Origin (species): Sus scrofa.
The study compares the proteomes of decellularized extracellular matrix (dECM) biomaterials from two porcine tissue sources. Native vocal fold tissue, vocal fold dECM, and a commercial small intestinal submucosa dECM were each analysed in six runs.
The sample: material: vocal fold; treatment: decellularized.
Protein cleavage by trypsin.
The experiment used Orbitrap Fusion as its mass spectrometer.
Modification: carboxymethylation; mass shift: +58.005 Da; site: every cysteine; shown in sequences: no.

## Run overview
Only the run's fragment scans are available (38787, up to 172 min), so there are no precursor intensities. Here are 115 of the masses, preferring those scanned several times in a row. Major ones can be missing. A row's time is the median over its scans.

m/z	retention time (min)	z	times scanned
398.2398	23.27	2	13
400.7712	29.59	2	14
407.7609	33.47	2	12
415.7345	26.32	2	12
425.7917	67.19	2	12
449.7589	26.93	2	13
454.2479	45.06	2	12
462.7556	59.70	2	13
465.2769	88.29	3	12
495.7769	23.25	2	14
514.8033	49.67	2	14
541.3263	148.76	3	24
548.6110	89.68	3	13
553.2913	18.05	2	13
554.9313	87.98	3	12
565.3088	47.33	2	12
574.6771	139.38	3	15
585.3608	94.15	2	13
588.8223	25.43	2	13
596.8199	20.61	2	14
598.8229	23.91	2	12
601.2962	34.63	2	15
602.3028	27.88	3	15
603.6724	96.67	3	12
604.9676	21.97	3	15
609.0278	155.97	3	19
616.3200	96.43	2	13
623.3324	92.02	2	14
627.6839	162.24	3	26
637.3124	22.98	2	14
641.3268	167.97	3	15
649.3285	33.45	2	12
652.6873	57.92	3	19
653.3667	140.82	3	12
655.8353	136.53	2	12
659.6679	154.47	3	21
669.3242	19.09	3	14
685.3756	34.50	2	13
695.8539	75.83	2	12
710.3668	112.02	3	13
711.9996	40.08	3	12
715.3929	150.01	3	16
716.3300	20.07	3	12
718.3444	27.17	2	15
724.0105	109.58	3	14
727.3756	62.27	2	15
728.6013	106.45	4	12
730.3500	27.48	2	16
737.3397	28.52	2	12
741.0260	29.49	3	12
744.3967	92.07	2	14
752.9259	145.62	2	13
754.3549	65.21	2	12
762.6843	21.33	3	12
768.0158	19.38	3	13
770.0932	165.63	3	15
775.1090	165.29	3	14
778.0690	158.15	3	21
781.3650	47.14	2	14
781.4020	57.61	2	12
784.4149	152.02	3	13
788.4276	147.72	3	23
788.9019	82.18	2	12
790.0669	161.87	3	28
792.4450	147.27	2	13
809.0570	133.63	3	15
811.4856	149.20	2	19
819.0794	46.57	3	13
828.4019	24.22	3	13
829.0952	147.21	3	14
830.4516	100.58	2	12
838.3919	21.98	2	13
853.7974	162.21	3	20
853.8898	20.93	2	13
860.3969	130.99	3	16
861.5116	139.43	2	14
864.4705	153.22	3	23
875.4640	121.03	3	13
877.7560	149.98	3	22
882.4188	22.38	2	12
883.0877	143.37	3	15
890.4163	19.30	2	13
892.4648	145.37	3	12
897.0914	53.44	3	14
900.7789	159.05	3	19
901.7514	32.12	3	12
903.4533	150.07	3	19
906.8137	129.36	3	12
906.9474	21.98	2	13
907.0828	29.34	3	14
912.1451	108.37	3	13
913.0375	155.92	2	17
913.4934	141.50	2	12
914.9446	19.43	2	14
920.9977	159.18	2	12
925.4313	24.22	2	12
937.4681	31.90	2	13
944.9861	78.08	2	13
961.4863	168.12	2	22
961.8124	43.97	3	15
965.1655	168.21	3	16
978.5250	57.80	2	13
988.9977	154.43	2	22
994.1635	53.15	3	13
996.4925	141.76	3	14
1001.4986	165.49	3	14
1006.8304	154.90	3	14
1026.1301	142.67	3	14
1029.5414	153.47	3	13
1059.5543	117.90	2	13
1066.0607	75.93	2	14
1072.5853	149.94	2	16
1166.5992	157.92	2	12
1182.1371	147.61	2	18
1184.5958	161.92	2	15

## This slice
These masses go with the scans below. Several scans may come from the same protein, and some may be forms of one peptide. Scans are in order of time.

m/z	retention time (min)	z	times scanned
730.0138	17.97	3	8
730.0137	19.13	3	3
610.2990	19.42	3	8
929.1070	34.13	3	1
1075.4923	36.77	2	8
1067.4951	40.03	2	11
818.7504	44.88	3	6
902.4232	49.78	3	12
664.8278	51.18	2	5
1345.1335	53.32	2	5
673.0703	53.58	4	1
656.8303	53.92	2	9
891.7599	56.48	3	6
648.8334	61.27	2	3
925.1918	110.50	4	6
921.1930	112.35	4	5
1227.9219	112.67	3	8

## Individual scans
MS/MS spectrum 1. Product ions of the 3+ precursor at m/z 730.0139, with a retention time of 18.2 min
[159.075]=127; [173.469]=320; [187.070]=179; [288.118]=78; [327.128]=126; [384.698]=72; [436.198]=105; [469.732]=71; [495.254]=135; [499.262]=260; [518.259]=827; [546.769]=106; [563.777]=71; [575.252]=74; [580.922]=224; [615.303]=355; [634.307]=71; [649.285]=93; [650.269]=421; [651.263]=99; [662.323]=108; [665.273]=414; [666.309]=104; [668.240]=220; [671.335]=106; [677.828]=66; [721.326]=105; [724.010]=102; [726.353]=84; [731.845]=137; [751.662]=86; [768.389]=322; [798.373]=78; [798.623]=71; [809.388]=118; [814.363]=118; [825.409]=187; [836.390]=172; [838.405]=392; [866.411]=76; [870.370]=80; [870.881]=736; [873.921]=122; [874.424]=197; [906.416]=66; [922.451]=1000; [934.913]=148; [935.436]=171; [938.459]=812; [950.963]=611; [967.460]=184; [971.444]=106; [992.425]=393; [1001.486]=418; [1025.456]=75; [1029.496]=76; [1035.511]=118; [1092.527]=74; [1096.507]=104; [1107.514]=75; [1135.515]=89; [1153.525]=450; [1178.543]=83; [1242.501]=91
Top hit: GETGPAGRP(+15.99)GEAGPP(+15.99)GPP(+15.99)GPAGEK 0.55; GETGPAGRP(+15.99)GEAGPP(+15.99)GPPGP(+15.99)AGEK 0.20; none of these 0.25
Positional isomers that this scan does not fully resolve.
Explained peaks (first sequence):
y7	671.34
y8	768.39
y8²⁺	384.70
y9	825.41
y10	938.46
y10²⁺	469.73
y11	1035.51
y11²⁺	518.26
y12	1092.53
y12²⁺	546.77
y16²⁺	731.85
y18²⁺	838.41
y19²⁺	873.92
y20²⁺	922.45
y21²⁺	950.96
y21³⁺	634.31
y22²⁺	1001.49
b2	187.07
b3	288.12
b8	726.35
b11	1025.46
b12	1096.51
b13	1153.53
y15-H2O²⁺	666.31
b4-H2O	327.13
b13-H2O	1135.52
a2	159.08
parent-H2O³⁺	724.01
y19²⁺+i	874.42

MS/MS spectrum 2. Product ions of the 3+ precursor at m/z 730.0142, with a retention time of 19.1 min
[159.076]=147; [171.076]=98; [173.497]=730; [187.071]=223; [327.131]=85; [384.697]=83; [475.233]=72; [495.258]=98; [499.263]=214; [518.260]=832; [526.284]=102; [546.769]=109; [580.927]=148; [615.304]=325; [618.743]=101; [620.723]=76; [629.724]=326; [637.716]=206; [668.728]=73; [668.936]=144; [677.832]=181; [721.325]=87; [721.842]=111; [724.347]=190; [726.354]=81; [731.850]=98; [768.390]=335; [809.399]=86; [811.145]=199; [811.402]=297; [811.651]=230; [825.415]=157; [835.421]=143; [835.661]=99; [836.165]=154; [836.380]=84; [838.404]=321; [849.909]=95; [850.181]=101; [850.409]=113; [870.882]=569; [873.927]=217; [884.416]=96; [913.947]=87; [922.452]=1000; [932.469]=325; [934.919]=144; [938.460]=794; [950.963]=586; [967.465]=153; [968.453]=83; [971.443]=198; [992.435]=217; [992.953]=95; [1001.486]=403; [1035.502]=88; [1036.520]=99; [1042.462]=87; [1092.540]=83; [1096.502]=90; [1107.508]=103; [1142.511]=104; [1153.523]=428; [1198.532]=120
Top hit: GETGPAGRP(+15.99)GEAGPP(+15.99)GPP(+15.99)GPAGEK 0.35; none of these 0.65
Explained peaks:
y8	768.39
y8²⁺	384.70
y9	825.42
y10	938.46
y11	1035.50
y11²⁺	518.26
y12	1092.54
y12²⁺	546.77
y16²⁺	731.85
y18²⁺	838.40
y19²⁺	873.93
y20²⁺	922.45
y21²⁺	950.96
y22²⁺	1001.49
b2	187.07
b8	726.35
b12	1096.50
b13	1153.52
y20-NH3²⁺	913.95
b4-H2O	327.13
a2	159.08
parent-NH3³⁺	724.35
int. P(+15.99)G	171.08

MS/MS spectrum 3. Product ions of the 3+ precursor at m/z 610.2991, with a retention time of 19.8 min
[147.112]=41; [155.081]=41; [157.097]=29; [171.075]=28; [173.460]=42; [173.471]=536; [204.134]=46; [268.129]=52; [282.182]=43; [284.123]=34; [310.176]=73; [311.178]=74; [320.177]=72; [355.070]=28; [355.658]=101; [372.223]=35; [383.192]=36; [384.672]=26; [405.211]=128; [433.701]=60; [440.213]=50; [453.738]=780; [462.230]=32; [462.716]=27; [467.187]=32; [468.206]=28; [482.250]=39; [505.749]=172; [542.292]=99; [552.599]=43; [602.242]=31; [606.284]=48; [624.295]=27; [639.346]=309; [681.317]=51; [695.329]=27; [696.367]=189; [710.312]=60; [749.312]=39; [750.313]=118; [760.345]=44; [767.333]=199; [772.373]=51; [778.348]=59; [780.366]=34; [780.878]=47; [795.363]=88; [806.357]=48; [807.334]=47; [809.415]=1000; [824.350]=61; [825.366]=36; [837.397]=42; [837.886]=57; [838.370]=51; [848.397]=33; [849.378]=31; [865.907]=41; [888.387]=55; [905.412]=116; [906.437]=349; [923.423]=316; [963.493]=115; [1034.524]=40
Top hit: VGP(+15.99)P(+15.99)GPSGNAGPP(+15.99)GPP(+15.99)GPAGK 0.70; none of these 0.30
Explained peaks:
y1	147.11
y2	204.13
y4	372.22
y6	542.29
y7	639.35
y7²⁺	320.18
y8	696.37
y9	809.42
y9²⁺	405.21
y10²⁺	453.74
y11	963.49
y11²⁺	482.25
y12	1034.52
y18²⁺	780.37
b2	157.10
b4	383.19
b5	440.21
b7	624.30
b8	681.32
b9	795.36
b11	923.42
b7-H2O	606.28
b10-H2O	848.40
b10-NH3	849.38
b11-H2O	905.41
int. GP	155.08
int. GP(+15.99)	171.08
int. P(+15.99)GP	268.13
int. GP(+15.99)P(+15.99)	284.12
int. P(+15.99)P(+15.99)GPS	468.21

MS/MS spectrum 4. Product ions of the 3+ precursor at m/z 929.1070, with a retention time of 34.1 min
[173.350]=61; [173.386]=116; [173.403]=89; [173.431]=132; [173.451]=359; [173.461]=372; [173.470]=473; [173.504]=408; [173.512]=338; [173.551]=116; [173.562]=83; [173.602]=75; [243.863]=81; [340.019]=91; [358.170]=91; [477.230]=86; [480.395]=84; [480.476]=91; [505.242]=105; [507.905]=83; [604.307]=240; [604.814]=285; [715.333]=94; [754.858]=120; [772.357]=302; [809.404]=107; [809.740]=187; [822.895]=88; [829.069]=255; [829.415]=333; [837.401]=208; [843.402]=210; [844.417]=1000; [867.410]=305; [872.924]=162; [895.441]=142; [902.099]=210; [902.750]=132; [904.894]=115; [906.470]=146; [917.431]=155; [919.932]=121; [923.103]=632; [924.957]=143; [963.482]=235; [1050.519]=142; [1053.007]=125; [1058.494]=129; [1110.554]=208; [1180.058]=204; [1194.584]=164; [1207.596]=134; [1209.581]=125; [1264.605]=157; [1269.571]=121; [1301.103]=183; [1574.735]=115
Top hit: QGPSGPSGERGPP(+15.99)GPM(+15.99)GPPGLAGPP(+15.99)GESGR 0.15; QGPSGPSGERGPP(+15.99)GP(+15.99)MGPPGLAGPP(+15.99)GESGR 0.10; none of these 0.75
Positional isomers that this scan does not fully resolve.
Explained peaks (first sequence):
y5	505.24
y7	715.33
y7²⁺	358.17
y8	772.36
y9	843.40
y12	1110.55
y13	1207.60
y13²⁺	604.31
y14	1264.61
y16²⁺	754.86
y25²⁺	1180.06
y28³⁺	867.41
b10²⁺	477.23
y22-H2O²⁺	1050.52
parent-H2O³⁺	923.10
y13²⁺+i	604.81

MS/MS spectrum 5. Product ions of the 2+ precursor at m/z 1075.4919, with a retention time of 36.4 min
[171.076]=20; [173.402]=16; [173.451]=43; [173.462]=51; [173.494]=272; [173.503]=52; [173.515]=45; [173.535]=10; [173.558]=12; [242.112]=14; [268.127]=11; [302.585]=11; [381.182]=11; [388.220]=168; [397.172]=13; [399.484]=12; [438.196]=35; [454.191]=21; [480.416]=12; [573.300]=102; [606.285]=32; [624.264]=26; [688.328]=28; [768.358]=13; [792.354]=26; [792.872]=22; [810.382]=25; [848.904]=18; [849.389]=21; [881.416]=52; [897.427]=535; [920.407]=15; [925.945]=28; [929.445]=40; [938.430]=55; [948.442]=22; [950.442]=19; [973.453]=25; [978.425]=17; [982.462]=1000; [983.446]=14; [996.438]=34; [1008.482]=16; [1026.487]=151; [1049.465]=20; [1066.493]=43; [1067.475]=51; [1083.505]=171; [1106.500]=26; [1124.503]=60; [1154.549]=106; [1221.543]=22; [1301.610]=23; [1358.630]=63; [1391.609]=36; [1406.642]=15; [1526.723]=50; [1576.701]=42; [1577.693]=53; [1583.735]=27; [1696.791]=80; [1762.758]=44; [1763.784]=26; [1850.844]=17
Top hit: GEP(+15.99)GPP(+15.99)GPAGFAGPP(+15.99)GADGQP(+15.99)GAK 0.75; none of these 0.25
Explained peaks:
y4	388.22
y6	573.30
y7	688.33
y10	929.45
y11	1026.49
y12	1083.51
y13	1154.55
y14	1301.61
y15	1358.63
y17	1526.72
y18	1583.74
y19	1696.79
y19²⁺	848.90
y20²⁺	897.43
y21	1850.84
y21²⁺	925.95
y22²⁺	982.46
b5	454.19
b7	624.26
b9	792.35
b10	849.39
b11	996.44
b12	1067.48
b13	1124.50
b14	1221.54
b16	1391.61
b18	1577.69
b20	1762.76
y11-H2O	1008.48
y22-H2O²⁺	973.45
b11-H2O	978.43
b12-H2O	1049.47
b13-H2O	1106.50
parent-H2O²⁺	1066.49
int. P(+15.99)G	171.08
int. QP(+15.99)	242.11
int. P(+15.99)GP	268.13
int. EP(+15.99)GP	397.17
int. P(+15.99)GPP(+15.99)G	438.20

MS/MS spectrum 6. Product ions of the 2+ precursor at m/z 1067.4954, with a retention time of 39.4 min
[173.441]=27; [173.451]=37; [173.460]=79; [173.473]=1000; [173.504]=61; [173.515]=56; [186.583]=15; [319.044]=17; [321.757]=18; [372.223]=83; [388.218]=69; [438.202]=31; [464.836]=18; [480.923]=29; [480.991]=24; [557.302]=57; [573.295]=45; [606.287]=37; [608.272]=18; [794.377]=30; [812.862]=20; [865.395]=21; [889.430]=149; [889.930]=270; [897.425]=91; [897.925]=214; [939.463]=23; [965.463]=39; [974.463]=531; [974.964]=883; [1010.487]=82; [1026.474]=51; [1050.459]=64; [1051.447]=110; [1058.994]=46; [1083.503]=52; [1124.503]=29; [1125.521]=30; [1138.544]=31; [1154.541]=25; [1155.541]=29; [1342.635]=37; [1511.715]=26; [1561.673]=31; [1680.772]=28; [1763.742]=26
Top hit: no reliable match

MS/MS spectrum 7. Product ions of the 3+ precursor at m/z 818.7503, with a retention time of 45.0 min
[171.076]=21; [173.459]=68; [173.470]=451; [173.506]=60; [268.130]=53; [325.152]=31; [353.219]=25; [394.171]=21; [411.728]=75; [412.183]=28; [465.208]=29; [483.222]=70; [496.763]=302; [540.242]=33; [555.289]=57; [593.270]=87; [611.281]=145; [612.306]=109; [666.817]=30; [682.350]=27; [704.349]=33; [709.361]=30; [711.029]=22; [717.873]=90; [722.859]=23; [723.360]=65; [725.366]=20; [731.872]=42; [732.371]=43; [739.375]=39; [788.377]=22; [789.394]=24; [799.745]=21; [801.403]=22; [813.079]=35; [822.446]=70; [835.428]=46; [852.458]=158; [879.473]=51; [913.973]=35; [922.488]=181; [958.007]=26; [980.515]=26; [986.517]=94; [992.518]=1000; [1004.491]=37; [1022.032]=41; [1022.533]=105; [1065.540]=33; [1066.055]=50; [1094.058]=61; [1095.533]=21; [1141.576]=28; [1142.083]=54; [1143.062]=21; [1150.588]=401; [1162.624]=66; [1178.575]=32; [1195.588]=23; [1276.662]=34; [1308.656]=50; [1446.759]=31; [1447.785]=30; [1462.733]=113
Top hit: GPP(+15.99)GSAGAPGKDGLNGLP(+15.99)GPIGP(+15.99)P(+15.99)GPR 0.35; GPP(+15.99)GSAGAPGKDGLNGLP(+15.99)GPIGPP(+15.99)GP(+15.99)R 0.35; none of these 0.30
Positional isomers that this scan does not fully resolve.
Explained peaks (first sequence):
y5	555.29
y6	612.31
y8	822.45
y8²⁺	411.73
y9	879.47
y10	992.52
y10²⁺	496.76
y12	1162.62
y13	1276.66
y15	1446.76
y19²⁺	922.49
y20²⁺	958.01
y21²⁺	986.52
y22²⁺	1022.03
y23²⁺	1065.54
y24²⁺	1094.06
y25²⁺	1150.59
y26³⁺	799.75
b3	268.13
b4	325.15
b5	412.18
b6	483.22
b7	540.24
b8	611.28
b14	1178.58
b17	1462.73
b17²⁺	731.87
y19-NH3²⁺	913.97
y25-H2O²⁺	1141.58
y25-NH3²⁺	1142.08
b5-H2O	394.17
b6-H2O	465.21
b8-H2O	593.27
b16-NH3²⁺	666.82
b17-H2O²⁺	722.86
b17-NH3²⁺	723.36
parent-NH3³⁺	813.08
int. P(+15.99)G	171.08
b17²⁺+i	732.37

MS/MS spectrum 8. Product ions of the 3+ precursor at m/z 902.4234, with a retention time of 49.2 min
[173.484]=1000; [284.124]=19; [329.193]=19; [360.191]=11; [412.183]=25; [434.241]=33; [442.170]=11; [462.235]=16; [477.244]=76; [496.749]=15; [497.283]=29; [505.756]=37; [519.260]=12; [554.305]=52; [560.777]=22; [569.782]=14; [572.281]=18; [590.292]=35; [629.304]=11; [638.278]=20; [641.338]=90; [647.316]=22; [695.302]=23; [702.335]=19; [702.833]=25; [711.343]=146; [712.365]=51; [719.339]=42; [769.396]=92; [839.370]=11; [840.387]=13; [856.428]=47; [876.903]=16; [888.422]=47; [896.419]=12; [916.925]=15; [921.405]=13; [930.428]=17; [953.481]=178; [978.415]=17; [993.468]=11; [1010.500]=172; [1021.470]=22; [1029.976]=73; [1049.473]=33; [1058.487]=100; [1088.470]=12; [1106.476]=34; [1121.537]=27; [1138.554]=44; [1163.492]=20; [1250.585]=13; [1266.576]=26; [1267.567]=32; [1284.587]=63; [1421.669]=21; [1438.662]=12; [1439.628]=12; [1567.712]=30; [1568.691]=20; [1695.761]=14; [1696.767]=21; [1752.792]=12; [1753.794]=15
Top hit: GFSGLQGP(+15.99)P(+15.99)GPP(+15.99)GSPGEQGPSGASGPAGPR 0.70; none of these 0.30
Explained peaks:
y3	329.19
y5	497.28
y6	554.31
y7	641.34
y9	769.40
y10	856.43
y11	953.48
y11²⁺	477.24
y12	1010.50
y12²⁺	505.76
y13	1138.55
y13²⁺	569.78
y16	1421.67
y16²⁺	711.34
y20²⁺	888.42
y21²⁺	916.93
y23²⁺	1029.98
y24²⁺	1058.49
b5	462.24
b6	590.29
b7	647.32
b10	930.43
b14	1284.59
b16	1438.66
b17	1567.71
b18	1695.76
b19	1752.79
y12-NH3	993.47
y12-H2O²⁺	496.75
y13-NH3	1121.54
y13-H2O²⁺	560.78
y14-NH3	1250.59
y16-H2O²⁺	702.34
y16-NH3²⁺	702.83
y23-NH3²⁺	1021.47
y24-H2O²⁺	1049.47
b6-H2O	572.28
b7-H2O	629.30
b14-H2O	1266.58
b14-NH3	1267.57
a5	434.24
parent-H2O³⁺	896.42
int. GP(+15.99)P(+15.99)	284.12
int. QGP(+15.99)P(+15.99)	412.18
b18+i	1696.77
b19+i	1753.79

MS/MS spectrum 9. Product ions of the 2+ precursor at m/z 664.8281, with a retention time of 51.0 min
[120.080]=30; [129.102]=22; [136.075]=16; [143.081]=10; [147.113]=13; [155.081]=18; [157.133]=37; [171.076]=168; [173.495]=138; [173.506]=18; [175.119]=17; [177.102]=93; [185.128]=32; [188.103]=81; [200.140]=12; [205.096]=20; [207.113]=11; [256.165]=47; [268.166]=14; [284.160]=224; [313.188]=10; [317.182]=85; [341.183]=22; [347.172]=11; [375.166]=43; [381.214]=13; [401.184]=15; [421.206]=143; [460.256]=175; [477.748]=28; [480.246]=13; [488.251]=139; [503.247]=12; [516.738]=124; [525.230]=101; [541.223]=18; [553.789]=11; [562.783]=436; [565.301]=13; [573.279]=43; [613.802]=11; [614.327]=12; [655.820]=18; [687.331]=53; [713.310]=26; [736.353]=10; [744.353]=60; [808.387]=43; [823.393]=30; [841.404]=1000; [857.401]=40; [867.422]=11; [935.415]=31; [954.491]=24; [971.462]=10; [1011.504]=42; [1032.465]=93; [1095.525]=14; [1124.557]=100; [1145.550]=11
Top hit: GFP(+15.99)GLPGPSGEP(+15.99)GK 0.75; none of these 0.25
Explained peaks:
y1	147.11
y3	317.18
y5	503.25
y7	687.33
y8	744.35
y9	841.40
y9²⁺	421.21
y10	954.49
y10²⁺	477.75
y11	1011.50
y12	1124.56
y12²⁺	562.78
b2	205.10
b4	375.17
b5	488.25
y1-H2O	129.10
y9-H2O	823.39
a2	177.10
a4	347.17
a5	460.26
parent-H2O²⁺	655.82
int. P(+15.99)G-CO	143.08
int. PG	155.08
int. P(+15.99)G	171.08
int. GLP	268.17
int. P(+15.99)GL	284.16
int. P(+15.99)GLP	381.21
int. PGPSGE	525.23
int. PSGEP(+15.99)G	541.22
imm(F)	120.08

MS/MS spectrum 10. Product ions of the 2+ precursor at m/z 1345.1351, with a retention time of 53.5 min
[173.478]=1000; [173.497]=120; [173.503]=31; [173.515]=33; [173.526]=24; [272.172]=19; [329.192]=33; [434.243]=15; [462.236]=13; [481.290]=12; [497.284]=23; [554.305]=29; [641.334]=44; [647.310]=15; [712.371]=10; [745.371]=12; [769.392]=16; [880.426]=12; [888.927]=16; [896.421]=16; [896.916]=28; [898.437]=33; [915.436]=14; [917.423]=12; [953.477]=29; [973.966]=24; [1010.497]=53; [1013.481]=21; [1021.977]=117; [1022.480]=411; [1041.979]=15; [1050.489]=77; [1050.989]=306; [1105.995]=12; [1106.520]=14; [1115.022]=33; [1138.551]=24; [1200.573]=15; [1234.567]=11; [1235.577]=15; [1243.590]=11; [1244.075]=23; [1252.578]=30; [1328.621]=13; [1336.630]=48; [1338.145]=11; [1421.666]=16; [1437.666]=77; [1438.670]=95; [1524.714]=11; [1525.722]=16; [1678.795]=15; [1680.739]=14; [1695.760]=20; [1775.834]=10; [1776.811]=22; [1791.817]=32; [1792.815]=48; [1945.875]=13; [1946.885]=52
Top hit: GFSGLQGPPGPP(+15.99)GSP(+15.99)GEQGPSGASGPAGPR 0.60; GFSGLQGPPGP(+15.99)PGSP(+15.99)GEQGPSGASGPAGPR 0.10; none of these 0.30
Positional isomers that this scan does not fully resolve.
Explained peaks (first sequence):
y2	272.17
y3	329.19
y5	497.28
y6	554.31
y7	641.33
y8	712.37
y9	769.39
y11	953.48
y12	1010.50
y13	1138.55
y16	1437.67
y17	1524.71
y20	1791.82
y20²⁺	896.42
y22	1945.88
y23²⁺	1021.98
y24²⁺	1050.49
b5	462.24
b7	647.31
b10	898.44
b14	1252.58
y24-NH3²⁺	1041.98
y25-NH3²⁺	1106.00
b10-H2O	880.43
b14-NH3	1235.58
parent-NH3²⁺	1336.63
y20²⁺+i	896.92
y16+i	1438.67
y17+i	1525.72
y20+i	1792.82

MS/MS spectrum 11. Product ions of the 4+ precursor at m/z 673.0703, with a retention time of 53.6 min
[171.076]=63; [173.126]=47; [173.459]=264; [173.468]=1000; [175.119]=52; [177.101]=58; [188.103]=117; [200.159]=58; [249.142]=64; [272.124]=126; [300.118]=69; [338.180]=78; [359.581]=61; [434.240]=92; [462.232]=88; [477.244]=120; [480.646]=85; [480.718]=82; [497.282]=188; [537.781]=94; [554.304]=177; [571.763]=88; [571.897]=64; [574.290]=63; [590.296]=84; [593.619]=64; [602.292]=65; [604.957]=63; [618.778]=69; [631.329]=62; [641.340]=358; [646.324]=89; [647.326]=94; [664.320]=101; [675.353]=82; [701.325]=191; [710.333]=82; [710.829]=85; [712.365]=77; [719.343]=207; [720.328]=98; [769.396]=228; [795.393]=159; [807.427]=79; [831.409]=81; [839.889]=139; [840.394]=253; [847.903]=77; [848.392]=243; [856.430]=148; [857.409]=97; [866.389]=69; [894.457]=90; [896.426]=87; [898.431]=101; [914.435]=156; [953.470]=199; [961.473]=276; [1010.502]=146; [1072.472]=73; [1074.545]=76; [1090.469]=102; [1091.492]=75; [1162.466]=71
Top hit: GFSGLQGPP(+15.99)GPPGSP(+15.99)GEQGPSGASGPAGPR 0.60; GFSGLQGPP(+15.99)GPP(+15.99)GSPGEQGPSGASGPAGPR 0.05; none of these 0.35
Positional isomers that this scan does not fully resolve.
Explained peaks (first sequence):
y1	175.12
y5	497.28
y5²⁺	249.14
y6	554.30
y7	641.34
y8	712.37
y9	769.40
y10	856.43
y11	953.47
y11²⁺	477.24
y12	1010.50
y16²⁺	719.34
y19²⁺	839.89
b5	462.23
b6	590.30
b7	647.33
b9	857.41
b10	914.44
y16-H2O²⁺	710.33
y16-NH3²⁺	710.83
b9-NH3	840.39
b10-H2O	896.43
a2	177.10
a5	434.24
int. P(+15.99)GE	300.12

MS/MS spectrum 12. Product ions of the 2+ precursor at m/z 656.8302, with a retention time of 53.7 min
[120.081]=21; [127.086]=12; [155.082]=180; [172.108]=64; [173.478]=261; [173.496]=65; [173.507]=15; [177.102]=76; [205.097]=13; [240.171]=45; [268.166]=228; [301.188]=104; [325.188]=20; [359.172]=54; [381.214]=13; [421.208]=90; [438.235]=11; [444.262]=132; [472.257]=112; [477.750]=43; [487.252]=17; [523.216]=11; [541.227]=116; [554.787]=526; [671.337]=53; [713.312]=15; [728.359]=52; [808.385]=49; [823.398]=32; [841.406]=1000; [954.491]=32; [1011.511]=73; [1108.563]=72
Top hit: GFPGLP(+15.99)GPSGEPGK 0.90
Explained peaks:
y3	301.19
y5	487.25
y7	671.34
y8	728.36
y9	841.41
y9²⁺	421.21
y10	954.49
y10²⁺	477.75
y11	1011.51
y12	1108.56
y12²⁺	554.79
b2	205.10
b4	359.17
b5	472.26
y9-H2O	823.40
a2	177.10
a5	444.26
int. PG-CO	127.09
int. PG	155.08
int. PGL	268.17
int. PGLP(+15.99)	381.21
int. PGLP(+15.99)G	438.24
int. P(+15.99)GPSGE	541.23
imm(F)	120.08

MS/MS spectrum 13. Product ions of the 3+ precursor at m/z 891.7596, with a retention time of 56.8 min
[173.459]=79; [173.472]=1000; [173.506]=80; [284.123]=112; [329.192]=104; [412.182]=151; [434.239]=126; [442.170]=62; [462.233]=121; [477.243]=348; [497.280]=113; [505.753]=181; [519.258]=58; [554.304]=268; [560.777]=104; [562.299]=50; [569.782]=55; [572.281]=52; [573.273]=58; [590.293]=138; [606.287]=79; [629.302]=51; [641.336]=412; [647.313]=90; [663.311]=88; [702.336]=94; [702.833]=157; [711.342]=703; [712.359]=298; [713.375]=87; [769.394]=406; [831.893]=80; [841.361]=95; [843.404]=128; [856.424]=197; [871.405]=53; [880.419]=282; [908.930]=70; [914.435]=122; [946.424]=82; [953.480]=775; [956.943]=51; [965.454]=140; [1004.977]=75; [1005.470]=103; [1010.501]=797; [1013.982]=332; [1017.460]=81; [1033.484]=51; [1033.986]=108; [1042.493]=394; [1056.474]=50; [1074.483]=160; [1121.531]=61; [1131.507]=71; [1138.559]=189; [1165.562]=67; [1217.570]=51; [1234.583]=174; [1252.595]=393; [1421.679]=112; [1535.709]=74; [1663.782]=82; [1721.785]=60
Top hit: GFSGLQGPP(+15.99)GPPGSPGEQGPSGASGPAGPR 0.90
Explained peaks:
y3	329.19
y5	497.28
y6	554.30
y7	641.34
y9	769.39
y10	856.42
y11	953.48
y11²⁺	477.24
y12	1010.50
y12²⁺	505.75
y13	1138.56
y13²⁺	569.78
y16	1421.68
y16²⁺	711.34
y19²⁺	831.89
y20²⁺	880.42
y21²⁺	908.93
y22²⁺	965.45
y23²⁺	1013.98
y24²⁺	1042.49
b5	462.23
b6	590.29
b7	647.31
b10	914.44
b13	1165.56
b14	1252.60
b17	1535.71
b18	1663.78
y13-NH3	1121.53
y13-H2O²⁺	560.78
y16-H2O²⁺	702.34
y16-NH3²⁺	702.83
y22-NH3²⁺	956.94
y23-H2O²⁺	1004.98
y23-NH3²⁺	1005.47
y24-H2O²⁺	1033.48
y24-NH3²⁺	1033.99
b6-H2O	572.28
b7-H2O	629.30
b14-H2O	1234.58
a5	434.24
a6	562.30
int. PGE	284.12
int. PGEQ	412.18
int. PP(+15.99)GPPG	519.26

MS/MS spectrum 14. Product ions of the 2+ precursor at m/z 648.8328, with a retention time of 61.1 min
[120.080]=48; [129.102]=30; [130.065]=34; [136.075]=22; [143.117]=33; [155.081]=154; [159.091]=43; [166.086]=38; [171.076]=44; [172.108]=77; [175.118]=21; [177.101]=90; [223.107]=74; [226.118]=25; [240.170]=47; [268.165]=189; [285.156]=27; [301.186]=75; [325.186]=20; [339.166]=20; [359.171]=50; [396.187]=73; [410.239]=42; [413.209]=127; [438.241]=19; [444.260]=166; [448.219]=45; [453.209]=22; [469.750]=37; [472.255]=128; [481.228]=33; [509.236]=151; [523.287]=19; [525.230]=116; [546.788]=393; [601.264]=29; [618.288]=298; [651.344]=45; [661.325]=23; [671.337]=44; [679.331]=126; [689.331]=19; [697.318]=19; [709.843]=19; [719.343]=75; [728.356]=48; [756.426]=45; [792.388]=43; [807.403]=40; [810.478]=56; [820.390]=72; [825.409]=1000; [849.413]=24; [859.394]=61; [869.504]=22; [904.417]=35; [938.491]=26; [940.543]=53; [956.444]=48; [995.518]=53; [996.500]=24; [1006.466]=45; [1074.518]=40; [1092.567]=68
Compared with scan 12, the neutral mass is about 15.99 Da lighter. The peaks in common include scan 12's b4, b5, y3, y7 and y8. Shifted by that mass, divided by the ion's charge: that scan's y9 to 825.41, y9²⁺ to 413.21, y10 to 938.49, y10²⁺ to 469.75, y11 to 995.52.
Top hit: GFPGLPGPSGEPGK 0.99
Explained peaks:
y3	301.19
y7	671.34
y8	728.36
y9	825.41
y9²⁺	413.21
y10	938.49
y10²⁺	469.75
y11	995.52
y12	1092.57
y12²⁺	546.79
b4	359.17
b5	472.26
y1-H2O	129.10
y9-H2O	807.40
a2	177.10
a5	444.26
int. PG	155.08
int. PGL	268.17
int. GLPG	325.19
int. PGPS	339.17
int. PGPSG	396.19
int. PGPSGE	525.23
imm(F)	120.08

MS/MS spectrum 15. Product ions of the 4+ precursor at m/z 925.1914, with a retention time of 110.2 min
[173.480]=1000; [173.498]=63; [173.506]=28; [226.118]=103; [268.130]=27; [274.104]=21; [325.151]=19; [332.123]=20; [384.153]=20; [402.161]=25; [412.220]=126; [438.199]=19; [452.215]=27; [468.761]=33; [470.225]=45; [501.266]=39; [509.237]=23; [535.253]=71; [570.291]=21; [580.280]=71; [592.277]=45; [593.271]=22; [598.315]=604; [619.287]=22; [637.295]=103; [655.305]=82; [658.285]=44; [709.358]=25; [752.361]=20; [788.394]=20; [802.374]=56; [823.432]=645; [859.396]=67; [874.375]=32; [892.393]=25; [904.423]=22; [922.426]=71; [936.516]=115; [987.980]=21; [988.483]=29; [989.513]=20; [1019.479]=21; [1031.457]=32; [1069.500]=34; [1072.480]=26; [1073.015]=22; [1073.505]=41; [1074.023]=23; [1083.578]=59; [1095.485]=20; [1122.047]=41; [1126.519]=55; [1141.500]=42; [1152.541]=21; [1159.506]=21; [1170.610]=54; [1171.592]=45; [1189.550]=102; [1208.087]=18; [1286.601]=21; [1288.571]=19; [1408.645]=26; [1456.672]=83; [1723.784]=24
Top hit: TGDAGPVGPP(+15.99)GPP(+15.99)GPP(+15.99)GPP(+15.99)GPPSGGFDFSFLPQPPQEK 0.40; none of these 0.60
Explained peaks:
y4	501.27
y5	598.32
y7	823.43
y7²⁺	412.22
y8	936.52
y8²⁺	468.76
y9	1083.58
y10	1170.61
y18²⁺	987.98
y20²⁺	1073.02
b3	274.10
b5	402.16
b8	655.31
b9	752.36
b11	922.43
b12	1019.48
b14	1189.55
b15	1286.60
b17	1456.67
b20	1723.78
y6-NH3	709.36
b5-H2O	384.15
b8-H2O	637.30
b11-H2O	904.42
int. PQ	226.12
int. GPP(+15.99)	268.13
int. GPP(+15.99)G	325.15
int. P(+15.99)GPP(+15.99)G	438.20
int. PPQE	452.22
int. P(+15.99)GPPSG	509.24
int. PP(+15.99)GPP(+15.99)G	535.25
y18²⁺+i	988.48

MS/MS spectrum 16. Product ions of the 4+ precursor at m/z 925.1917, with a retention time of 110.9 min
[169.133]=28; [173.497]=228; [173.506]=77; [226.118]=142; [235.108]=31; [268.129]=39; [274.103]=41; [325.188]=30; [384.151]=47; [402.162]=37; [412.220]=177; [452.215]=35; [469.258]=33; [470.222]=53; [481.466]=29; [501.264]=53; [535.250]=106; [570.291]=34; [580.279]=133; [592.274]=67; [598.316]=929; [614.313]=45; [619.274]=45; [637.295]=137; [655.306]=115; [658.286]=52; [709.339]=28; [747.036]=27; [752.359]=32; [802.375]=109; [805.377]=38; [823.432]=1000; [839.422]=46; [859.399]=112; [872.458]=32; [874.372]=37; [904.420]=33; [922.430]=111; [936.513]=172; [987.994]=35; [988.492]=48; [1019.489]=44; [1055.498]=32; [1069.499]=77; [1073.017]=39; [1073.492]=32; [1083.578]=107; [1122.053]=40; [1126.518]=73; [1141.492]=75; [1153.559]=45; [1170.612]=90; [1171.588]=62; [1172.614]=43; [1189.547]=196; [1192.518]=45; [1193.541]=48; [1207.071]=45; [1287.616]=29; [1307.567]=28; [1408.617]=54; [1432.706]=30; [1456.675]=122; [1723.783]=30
Top hit: TGDAGPVGPP(+15.99)GPP(+15.99)GPP(+15.99)GPP(+15.99)GPPSGGFDFSFLPQPPQEK 0.35; none of these 0.65
Explained peaks:
y4	501.26
y5	598.32
y7	823.43
y7²⁺	412.22
y8	936.51
y9	1083.58
y10	1170.61
y12	1432.71
y18²⁺	987.99
y20²⁺	1073.02
b3	274.10
b5	402.16
b8	655.31
b9	752.36
b11	922.43
b12	1019.49
b14	1189.55
b17	1456.68
b20	1723.78
y6-NH3	709.34
b5-H2O	384.15
b7-H2O	580.28
b8-H2O	637.30
b11-H2O	904.42
int. PQ	226.12
int. FS	235.11
int. GPP(+15.99)	268.13
int. AGPV	325.19
int. PPQE	452.22
int. PP(+15.99)GPP(+15.99)G	535.25
y18²⁺+i	988.49

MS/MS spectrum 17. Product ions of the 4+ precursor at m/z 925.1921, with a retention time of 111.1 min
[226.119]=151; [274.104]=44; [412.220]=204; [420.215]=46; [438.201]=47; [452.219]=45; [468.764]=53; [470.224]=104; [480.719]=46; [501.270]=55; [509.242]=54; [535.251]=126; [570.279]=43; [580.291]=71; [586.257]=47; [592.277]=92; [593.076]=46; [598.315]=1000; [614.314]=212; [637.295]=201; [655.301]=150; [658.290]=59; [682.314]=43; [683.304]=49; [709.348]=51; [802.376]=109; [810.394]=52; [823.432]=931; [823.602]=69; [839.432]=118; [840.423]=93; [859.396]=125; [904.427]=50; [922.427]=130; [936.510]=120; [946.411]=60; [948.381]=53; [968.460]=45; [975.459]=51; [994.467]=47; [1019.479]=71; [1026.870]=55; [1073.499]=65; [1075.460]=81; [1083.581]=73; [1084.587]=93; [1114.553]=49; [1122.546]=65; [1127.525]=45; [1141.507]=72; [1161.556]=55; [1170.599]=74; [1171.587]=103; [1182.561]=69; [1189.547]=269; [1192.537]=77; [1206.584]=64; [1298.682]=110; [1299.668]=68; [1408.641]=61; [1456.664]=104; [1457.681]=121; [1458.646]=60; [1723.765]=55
Top hit: TGDAGPVGPP(+15.99)GPP(+15.99)GPP(+15.99)GP(+15.99)PGPPSGGFDFSFLPQPPQEK 0.15; TGDAGPVGP(+15.99)PGPP(+15.99)GPP(+15.99)GPP(+15.99)GPPSGGFDFSFLPQPPQEK 0.15; none of these 0.70
Positional isomers that this scan does not fully resolve.
Explained peaks (first sequence):
y4	501.27
y5	598.32
y7	823.43
y7²⁺	412.22
y8	936.51
y8²⁺	468.76
y9	1083.58
y10	1170.60
y23²⁺	1206.58
b3	274.10
b8	655.30
b11	922.43
b12	1019.48
b14	1189.55
b17	1456.66
b20	1723.77
y6-NH3	709.35
y11-H2O	1299.67
y14-NH3²⁺	810.39
y28-NH3²⁺	1408.64
b8-H2O	637.30
b11-H2O	904.43
a14	1161.56
int. PQ	226.12
int. P(+15.99)GPP(+15.99)G	438.20
int. PP(+15.99)GPP(+15.99)G	535.25
y9+i	1084.59

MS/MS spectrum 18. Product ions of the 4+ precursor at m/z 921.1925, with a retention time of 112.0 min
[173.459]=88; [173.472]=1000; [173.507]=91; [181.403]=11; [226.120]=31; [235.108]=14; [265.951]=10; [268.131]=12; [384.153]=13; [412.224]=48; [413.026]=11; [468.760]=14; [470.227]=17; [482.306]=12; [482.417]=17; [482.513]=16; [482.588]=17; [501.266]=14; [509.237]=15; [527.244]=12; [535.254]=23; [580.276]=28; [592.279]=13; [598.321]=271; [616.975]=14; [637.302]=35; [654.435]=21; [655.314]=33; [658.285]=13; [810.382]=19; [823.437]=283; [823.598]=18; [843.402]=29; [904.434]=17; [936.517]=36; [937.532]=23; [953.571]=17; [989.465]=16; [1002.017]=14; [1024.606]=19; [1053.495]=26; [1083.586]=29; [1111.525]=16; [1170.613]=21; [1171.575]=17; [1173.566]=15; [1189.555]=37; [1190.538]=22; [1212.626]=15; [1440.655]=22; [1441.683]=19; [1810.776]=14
Top hit: TGDAGPVGPP(+15.99)GPP(+15.99)GPPGP(+15.99)PGPPSGGFDFSFLPQPPQEK 0.10; TGDAGPVGP(+15.99)P(+15.99)GPPGPPGPP(+15.99)GPPSGGFDFSFLPQPPQEK 0.10; TGDAGPVGP(+15.99)P(+15.99)GPPGPP(+15.99)GPPGPPSGGFDFSFLPQPPQEK 0.05; TGDAGPVGPP(+15.99)GPPGPP(+15.99)GP(+15.99)PGPPSGGFDFSFLPQPPQEK 0.05; none of these 0.70
Positional isomers that this scan does not fully resolve.
Explained peaks (first sequence):
y4	501.27
y5	598.32
y7	823.44
y7²⁺	412.22
y8	936.52
y8²⁺	468.76
y9	1083.59
y10	1170.61
b8	655.31
b14	1189.56
b17	1440.66
y14-NH3²⁺	810.38
b5-H2O	384.15
b7-H2O	580.28
b8-H2O	637.30
int. AGP	226.12
int. GPP(+15.99)	268.13
int. PP(+15.99)GPP(+15.99)G	535.25

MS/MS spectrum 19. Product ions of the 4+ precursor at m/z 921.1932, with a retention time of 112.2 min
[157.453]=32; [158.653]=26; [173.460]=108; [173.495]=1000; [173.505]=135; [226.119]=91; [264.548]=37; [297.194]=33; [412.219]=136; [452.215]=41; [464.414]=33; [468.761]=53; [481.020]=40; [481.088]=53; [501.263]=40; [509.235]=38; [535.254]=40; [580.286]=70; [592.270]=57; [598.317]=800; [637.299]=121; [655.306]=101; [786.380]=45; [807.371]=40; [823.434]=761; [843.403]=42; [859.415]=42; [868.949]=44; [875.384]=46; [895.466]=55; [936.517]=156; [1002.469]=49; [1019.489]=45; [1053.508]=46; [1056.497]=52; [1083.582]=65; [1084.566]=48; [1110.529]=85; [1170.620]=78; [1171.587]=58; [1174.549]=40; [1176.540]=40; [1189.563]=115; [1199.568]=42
Top hit: TGDAGPVGPP(+15.99)GPP(+15.99)GP(+15.99)PGPPGPPSGGFDFSFLPQPPQEK 0.10; TGDAGPVGP(+15.99)PGPP(+15.99)GPP(+15.99)GPPGPPSGGFDFSFLPQPPQEK 0.10; TGDAGPVGP(+15.99)PGPP(+15.99)GPPGPP(+15.99)GPPSGGFDFSFLPQPPQEK 0.10; none of these 0.70
Positional isomers that this scan does not fully resolve.
Explained peaks (first sequence):
y4	501.26
y5	598.32
y7	823.43
y7²⁺	412.22
y8	936.52
y8²⁺	468.76
y9	1083.58
y10	1170.62
b8	655.31
b12	1019.49
b14	1189.56
y20-NH3²⁺	1056.50
b8-H2O	637.30
int. PQ	226.12
int. PPQE	452.22
int. PP(+15.99)GPP(+15.99)G	535.25

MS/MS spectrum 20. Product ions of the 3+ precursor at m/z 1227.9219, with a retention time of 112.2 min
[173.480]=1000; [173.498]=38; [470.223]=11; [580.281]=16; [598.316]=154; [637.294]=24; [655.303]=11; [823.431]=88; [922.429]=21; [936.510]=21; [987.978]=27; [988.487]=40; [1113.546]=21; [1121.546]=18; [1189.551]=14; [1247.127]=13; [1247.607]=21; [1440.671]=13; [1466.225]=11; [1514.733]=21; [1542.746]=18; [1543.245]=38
Top hit: TGDAGPVGPP(+15.99)GP(+15.99)PGPPGPP(+15.99)GPPSGGFDFSFLPQPPQEK 0.15; TGDAGPVGP(+15.99)PGPP(+15.99)GPPGPP(+15.99)GPPSGGFDFSFLPQPPQEK 0.15; none of these 0.70
Positional isomers that this scan does not fully resolve.
Explained peaks (first sequence):
y5	598.32
y7	823.43
y8	936.51
y18²⁺	987.98
y21²⁺	1121.55
y24²⁺	1247.13
y31²⁺	1542.75
b8	655.30
b11	922.43
b14	1189.55
b17	1440.67
b7-H2O	580.28
b8-H2O	637.29
y18²⁺+i	988.49
y31²⁺+i	1543.25

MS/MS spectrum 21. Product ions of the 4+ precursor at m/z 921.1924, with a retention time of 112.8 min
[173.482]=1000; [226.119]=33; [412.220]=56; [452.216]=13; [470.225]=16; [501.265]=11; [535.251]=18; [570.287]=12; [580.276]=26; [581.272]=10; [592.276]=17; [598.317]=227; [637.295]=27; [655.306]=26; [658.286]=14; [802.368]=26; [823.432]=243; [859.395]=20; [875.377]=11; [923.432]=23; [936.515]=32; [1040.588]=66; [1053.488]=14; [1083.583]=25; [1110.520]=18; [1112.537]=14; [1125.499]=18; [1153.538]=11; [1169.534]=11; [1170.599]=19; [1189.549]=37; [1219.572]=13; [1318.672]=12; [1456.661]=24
Top hit: TGDAGPVGPP(+15.99)GPP(+15.99)GP(+15.99)PGPPGPPSGGFDFSFLPQPPQEK 0.15; TGDAGPVGPP(+15.99)GP(+15.99)PGPP(+15.99)GPPGPPSGGFDFSFLPQPPQEK 0.15; none of these 0.70
Positional isomers that this scan does not fully resolve.
Explained peaks (first sequence):
y4	501.27
y5	598.32
y7	823.43
y7²⁺	412.22
y8	936.52
y9	1083.58
y10	1170.60
b8	655.31
b14	1189.55
b17	1456.66
b7-H2O	580.28
b8-H2O	637.30
int. AGP	226.12
int. PPQE	452.22
int. PP(+15.99)GPP(+15.99)G	535.25

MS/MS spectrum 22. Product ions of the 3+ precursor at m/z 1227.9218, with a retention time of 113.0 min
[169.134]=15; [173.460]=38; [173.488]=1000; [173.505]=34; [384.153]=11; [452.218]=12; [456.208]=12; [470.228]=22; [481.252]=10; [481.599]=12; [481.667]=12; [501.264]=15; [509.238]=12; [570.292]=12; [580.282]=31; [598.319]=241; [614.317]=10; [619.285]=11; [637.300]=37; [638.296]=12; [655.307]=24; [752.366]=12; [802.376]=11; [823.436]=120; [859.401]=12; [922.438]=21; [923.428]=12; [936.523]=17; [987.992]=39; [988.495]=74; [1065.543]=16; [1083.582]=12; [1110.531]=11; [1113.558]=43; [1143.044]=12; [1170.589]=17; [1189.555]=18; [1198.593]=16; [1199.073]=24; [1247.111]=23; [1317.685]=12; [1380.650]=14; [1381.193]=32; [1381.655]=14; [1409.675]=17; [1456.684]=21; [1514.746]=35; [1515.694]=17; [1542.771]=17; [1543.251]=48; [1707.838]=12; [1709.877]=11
Top hit: TGDAGPVGPP(+15.99)GPP(+15.99)GPP(+15.99)GPPGPPSGGFDFSFLPQPPQEK 0.35; none of these 0.65
Explained peaks:
y4	501.26
y5	598.32
y7	823.44
y8	936.52
y9	1083.58
y11	1317.69
y18²⁺	987.99
y21²⁺	1113.56
y23²⁺	1198.59
y24²⁺	1247.11
y27²⁺	1380.65
y31²⁺	1542.77
b8	655.31
b9	752.37
b11	922.44
b14	1189.56
b17	1456.68
b20	1707.84
b5-H2O	384.15
b7-H2O	580.28
b8-H2O	637.30
b16-H2O	1381.66
int. PPQE	452.22
y18²⁺+i	988.50

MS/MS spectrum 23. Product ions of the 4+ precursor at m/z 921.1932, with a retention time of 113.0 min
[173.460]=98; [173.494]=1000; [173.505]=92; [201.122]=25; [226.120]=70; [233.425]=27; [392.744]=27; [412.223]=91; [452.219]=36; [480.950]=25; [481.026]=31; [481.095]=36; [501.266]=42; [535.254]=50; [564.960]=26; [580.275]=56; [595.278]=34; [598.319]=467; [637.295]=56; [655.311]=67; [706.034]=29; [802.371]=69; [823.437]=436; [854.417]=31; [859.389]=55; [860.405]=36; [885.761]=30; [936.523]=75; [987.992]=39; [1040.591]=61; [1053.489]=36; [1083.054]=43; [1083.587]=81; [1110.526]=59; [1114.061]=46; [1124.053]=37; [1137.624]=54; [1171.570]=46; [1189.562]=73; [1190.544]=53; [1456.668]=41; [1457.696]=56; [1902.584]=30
Top hit: TGDAGPVGP(+15.99)P(+15.99)GPPGPP(+15.99)GPPGPPSGGFDFSFLPQPPQEK 0.15; TGDAGPVGPP(+15.99)GPP(+15.99)GP(+15.99)PGPPGPPSGGFDFSFLPQPPQEK 0.15; TGDAGPVGP(+15.99)P(+15.99)GPPGPPGPP(+15.99)GPPSGGFDFSFLPQPPQEK 0.05; none of these 0.65
Positional isomers that this scan does not fully resolve.
Explained peaks (first sequence):
y4	501.27
y5	598.32
y7	823.44
y7²⁺	412.22
y8	936.52
y9	1083.59
y18²⁺	987.99
y29²⁺	1457.70
b8	655.31
b14	1189.56
b17	1456.67
b7-H2O	580.28
b8-H2O	637.30
b14-H2O	1171.57
int. PQ	226.12
int. PPQE	452.22
int. P(+15.99)P(+15.99)GPPG	535.25

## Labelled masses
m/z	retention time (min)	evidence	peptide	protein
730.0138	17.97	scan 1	GETGPAGRP(+15.99)GEAGPP(+15.99)GPP(+15.99)GPAGEK (uncertain)	COL1A1, if the peptide is right
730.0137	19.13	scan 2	GETGPAGRP(+15.99)GEAGPP(+15.99)GPP(+15.99)GPAGEK (only a guess)	COL1A1, if the peptide is right
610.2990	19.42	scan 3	VGP(+15.99)P(+15.99)GPSGNAGPP(+15.99)GPP(+15.99)GPAGK (uncertain)	COL1A1, if the peptide is right
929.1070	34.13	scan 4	QGPSGPSGERGPP(+15.99)GPM(+15.99)GPPGLAGPP(+15.99)GESGR (only a guess)	COL1A1, if the peptide is right
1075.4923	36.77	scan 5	GEP(+15.99)GPP(+15.99)GPAGFAGPP(+15.99)GADGQP(+15.99)GAK (uncertain)	COL1A1, if the peptide is right
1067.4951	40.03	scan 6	unknown	-
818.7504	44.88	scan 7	GPP(+15.99)GSAGAPGKDGLNGLP(+15.99)GPIGP(+15.99)P(+15.99)GPR (only a guess)	COL1A1, if the peptide is right
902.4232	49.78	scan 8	GFSGLQGP(+15.99)P(+15.99)GPP(+15.99)GSPGEQGPSGASGPAGPR (uncertain)	COL1A1, if the peptide is right
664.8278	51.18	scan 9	GFP(+15.99)GLPGPSGEP(+15.99)GK (uncertain)	COL1A1, if the peptide is right
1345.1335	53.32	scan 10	GFSGLQGPPGPP(+15.99)GSP(+15.99)GEQGPSGASGPAGPR (uncertain)	COL1A1, if the peptide is right
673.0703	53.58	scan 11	GFSGLQGPP(+15.99)GPPGSP(+15.99)GEQGPSGASGPAGPR (uncertain)	COL1A1, if the peptide is right
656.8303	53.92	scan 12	GFPGLP(+15.99)GPSGEPGK	COL1A1
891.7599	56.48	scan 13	GFSGLQGPP(+15.99)GPPGSPGEQGPSGASGPAGPR	COL1A1
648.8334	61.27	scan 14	GFPGLPGPSGEPGK	COL1A1
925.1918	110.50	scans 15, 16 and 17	TGDAGPVGPP(+15.99)GPP(+15.99)GPP(+15.99)GPP(+15.99)GPPSGGFDFSFLPQPPQEK (only a guess)	COL1A1, if the peptide is right
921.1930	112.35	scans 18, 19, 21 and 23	TGDAGPVGP(+15.99)P(+15.99)GPPGPP(+15.99)GPPGPPSGGFDFSFLPQPPQEK (only a guess)	COL1A1, if the peptide is right
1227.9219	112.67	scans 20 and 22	TGDAGPVGPP(+15.99)GPP(+15.99)GPP(+15.99)GPPGPPSGGFDFSFLPQPPQEK (only a guess)	COL1A1, if the peptide is right

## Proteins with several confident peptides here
- Scans 12, 13 and 14: 2 peptides of Collagen type I alpha 1 chain (COL1A1, A0A8D1NJM6). These scans cover residues 973-986 and 1114-1143 of its 1486 residues. Scans 1, 2, 3, 4, 5, 7, 8, 9, 10, 11, 15, 16, 17, 18, 19, 20, 21, 22 and 23 may belong here too.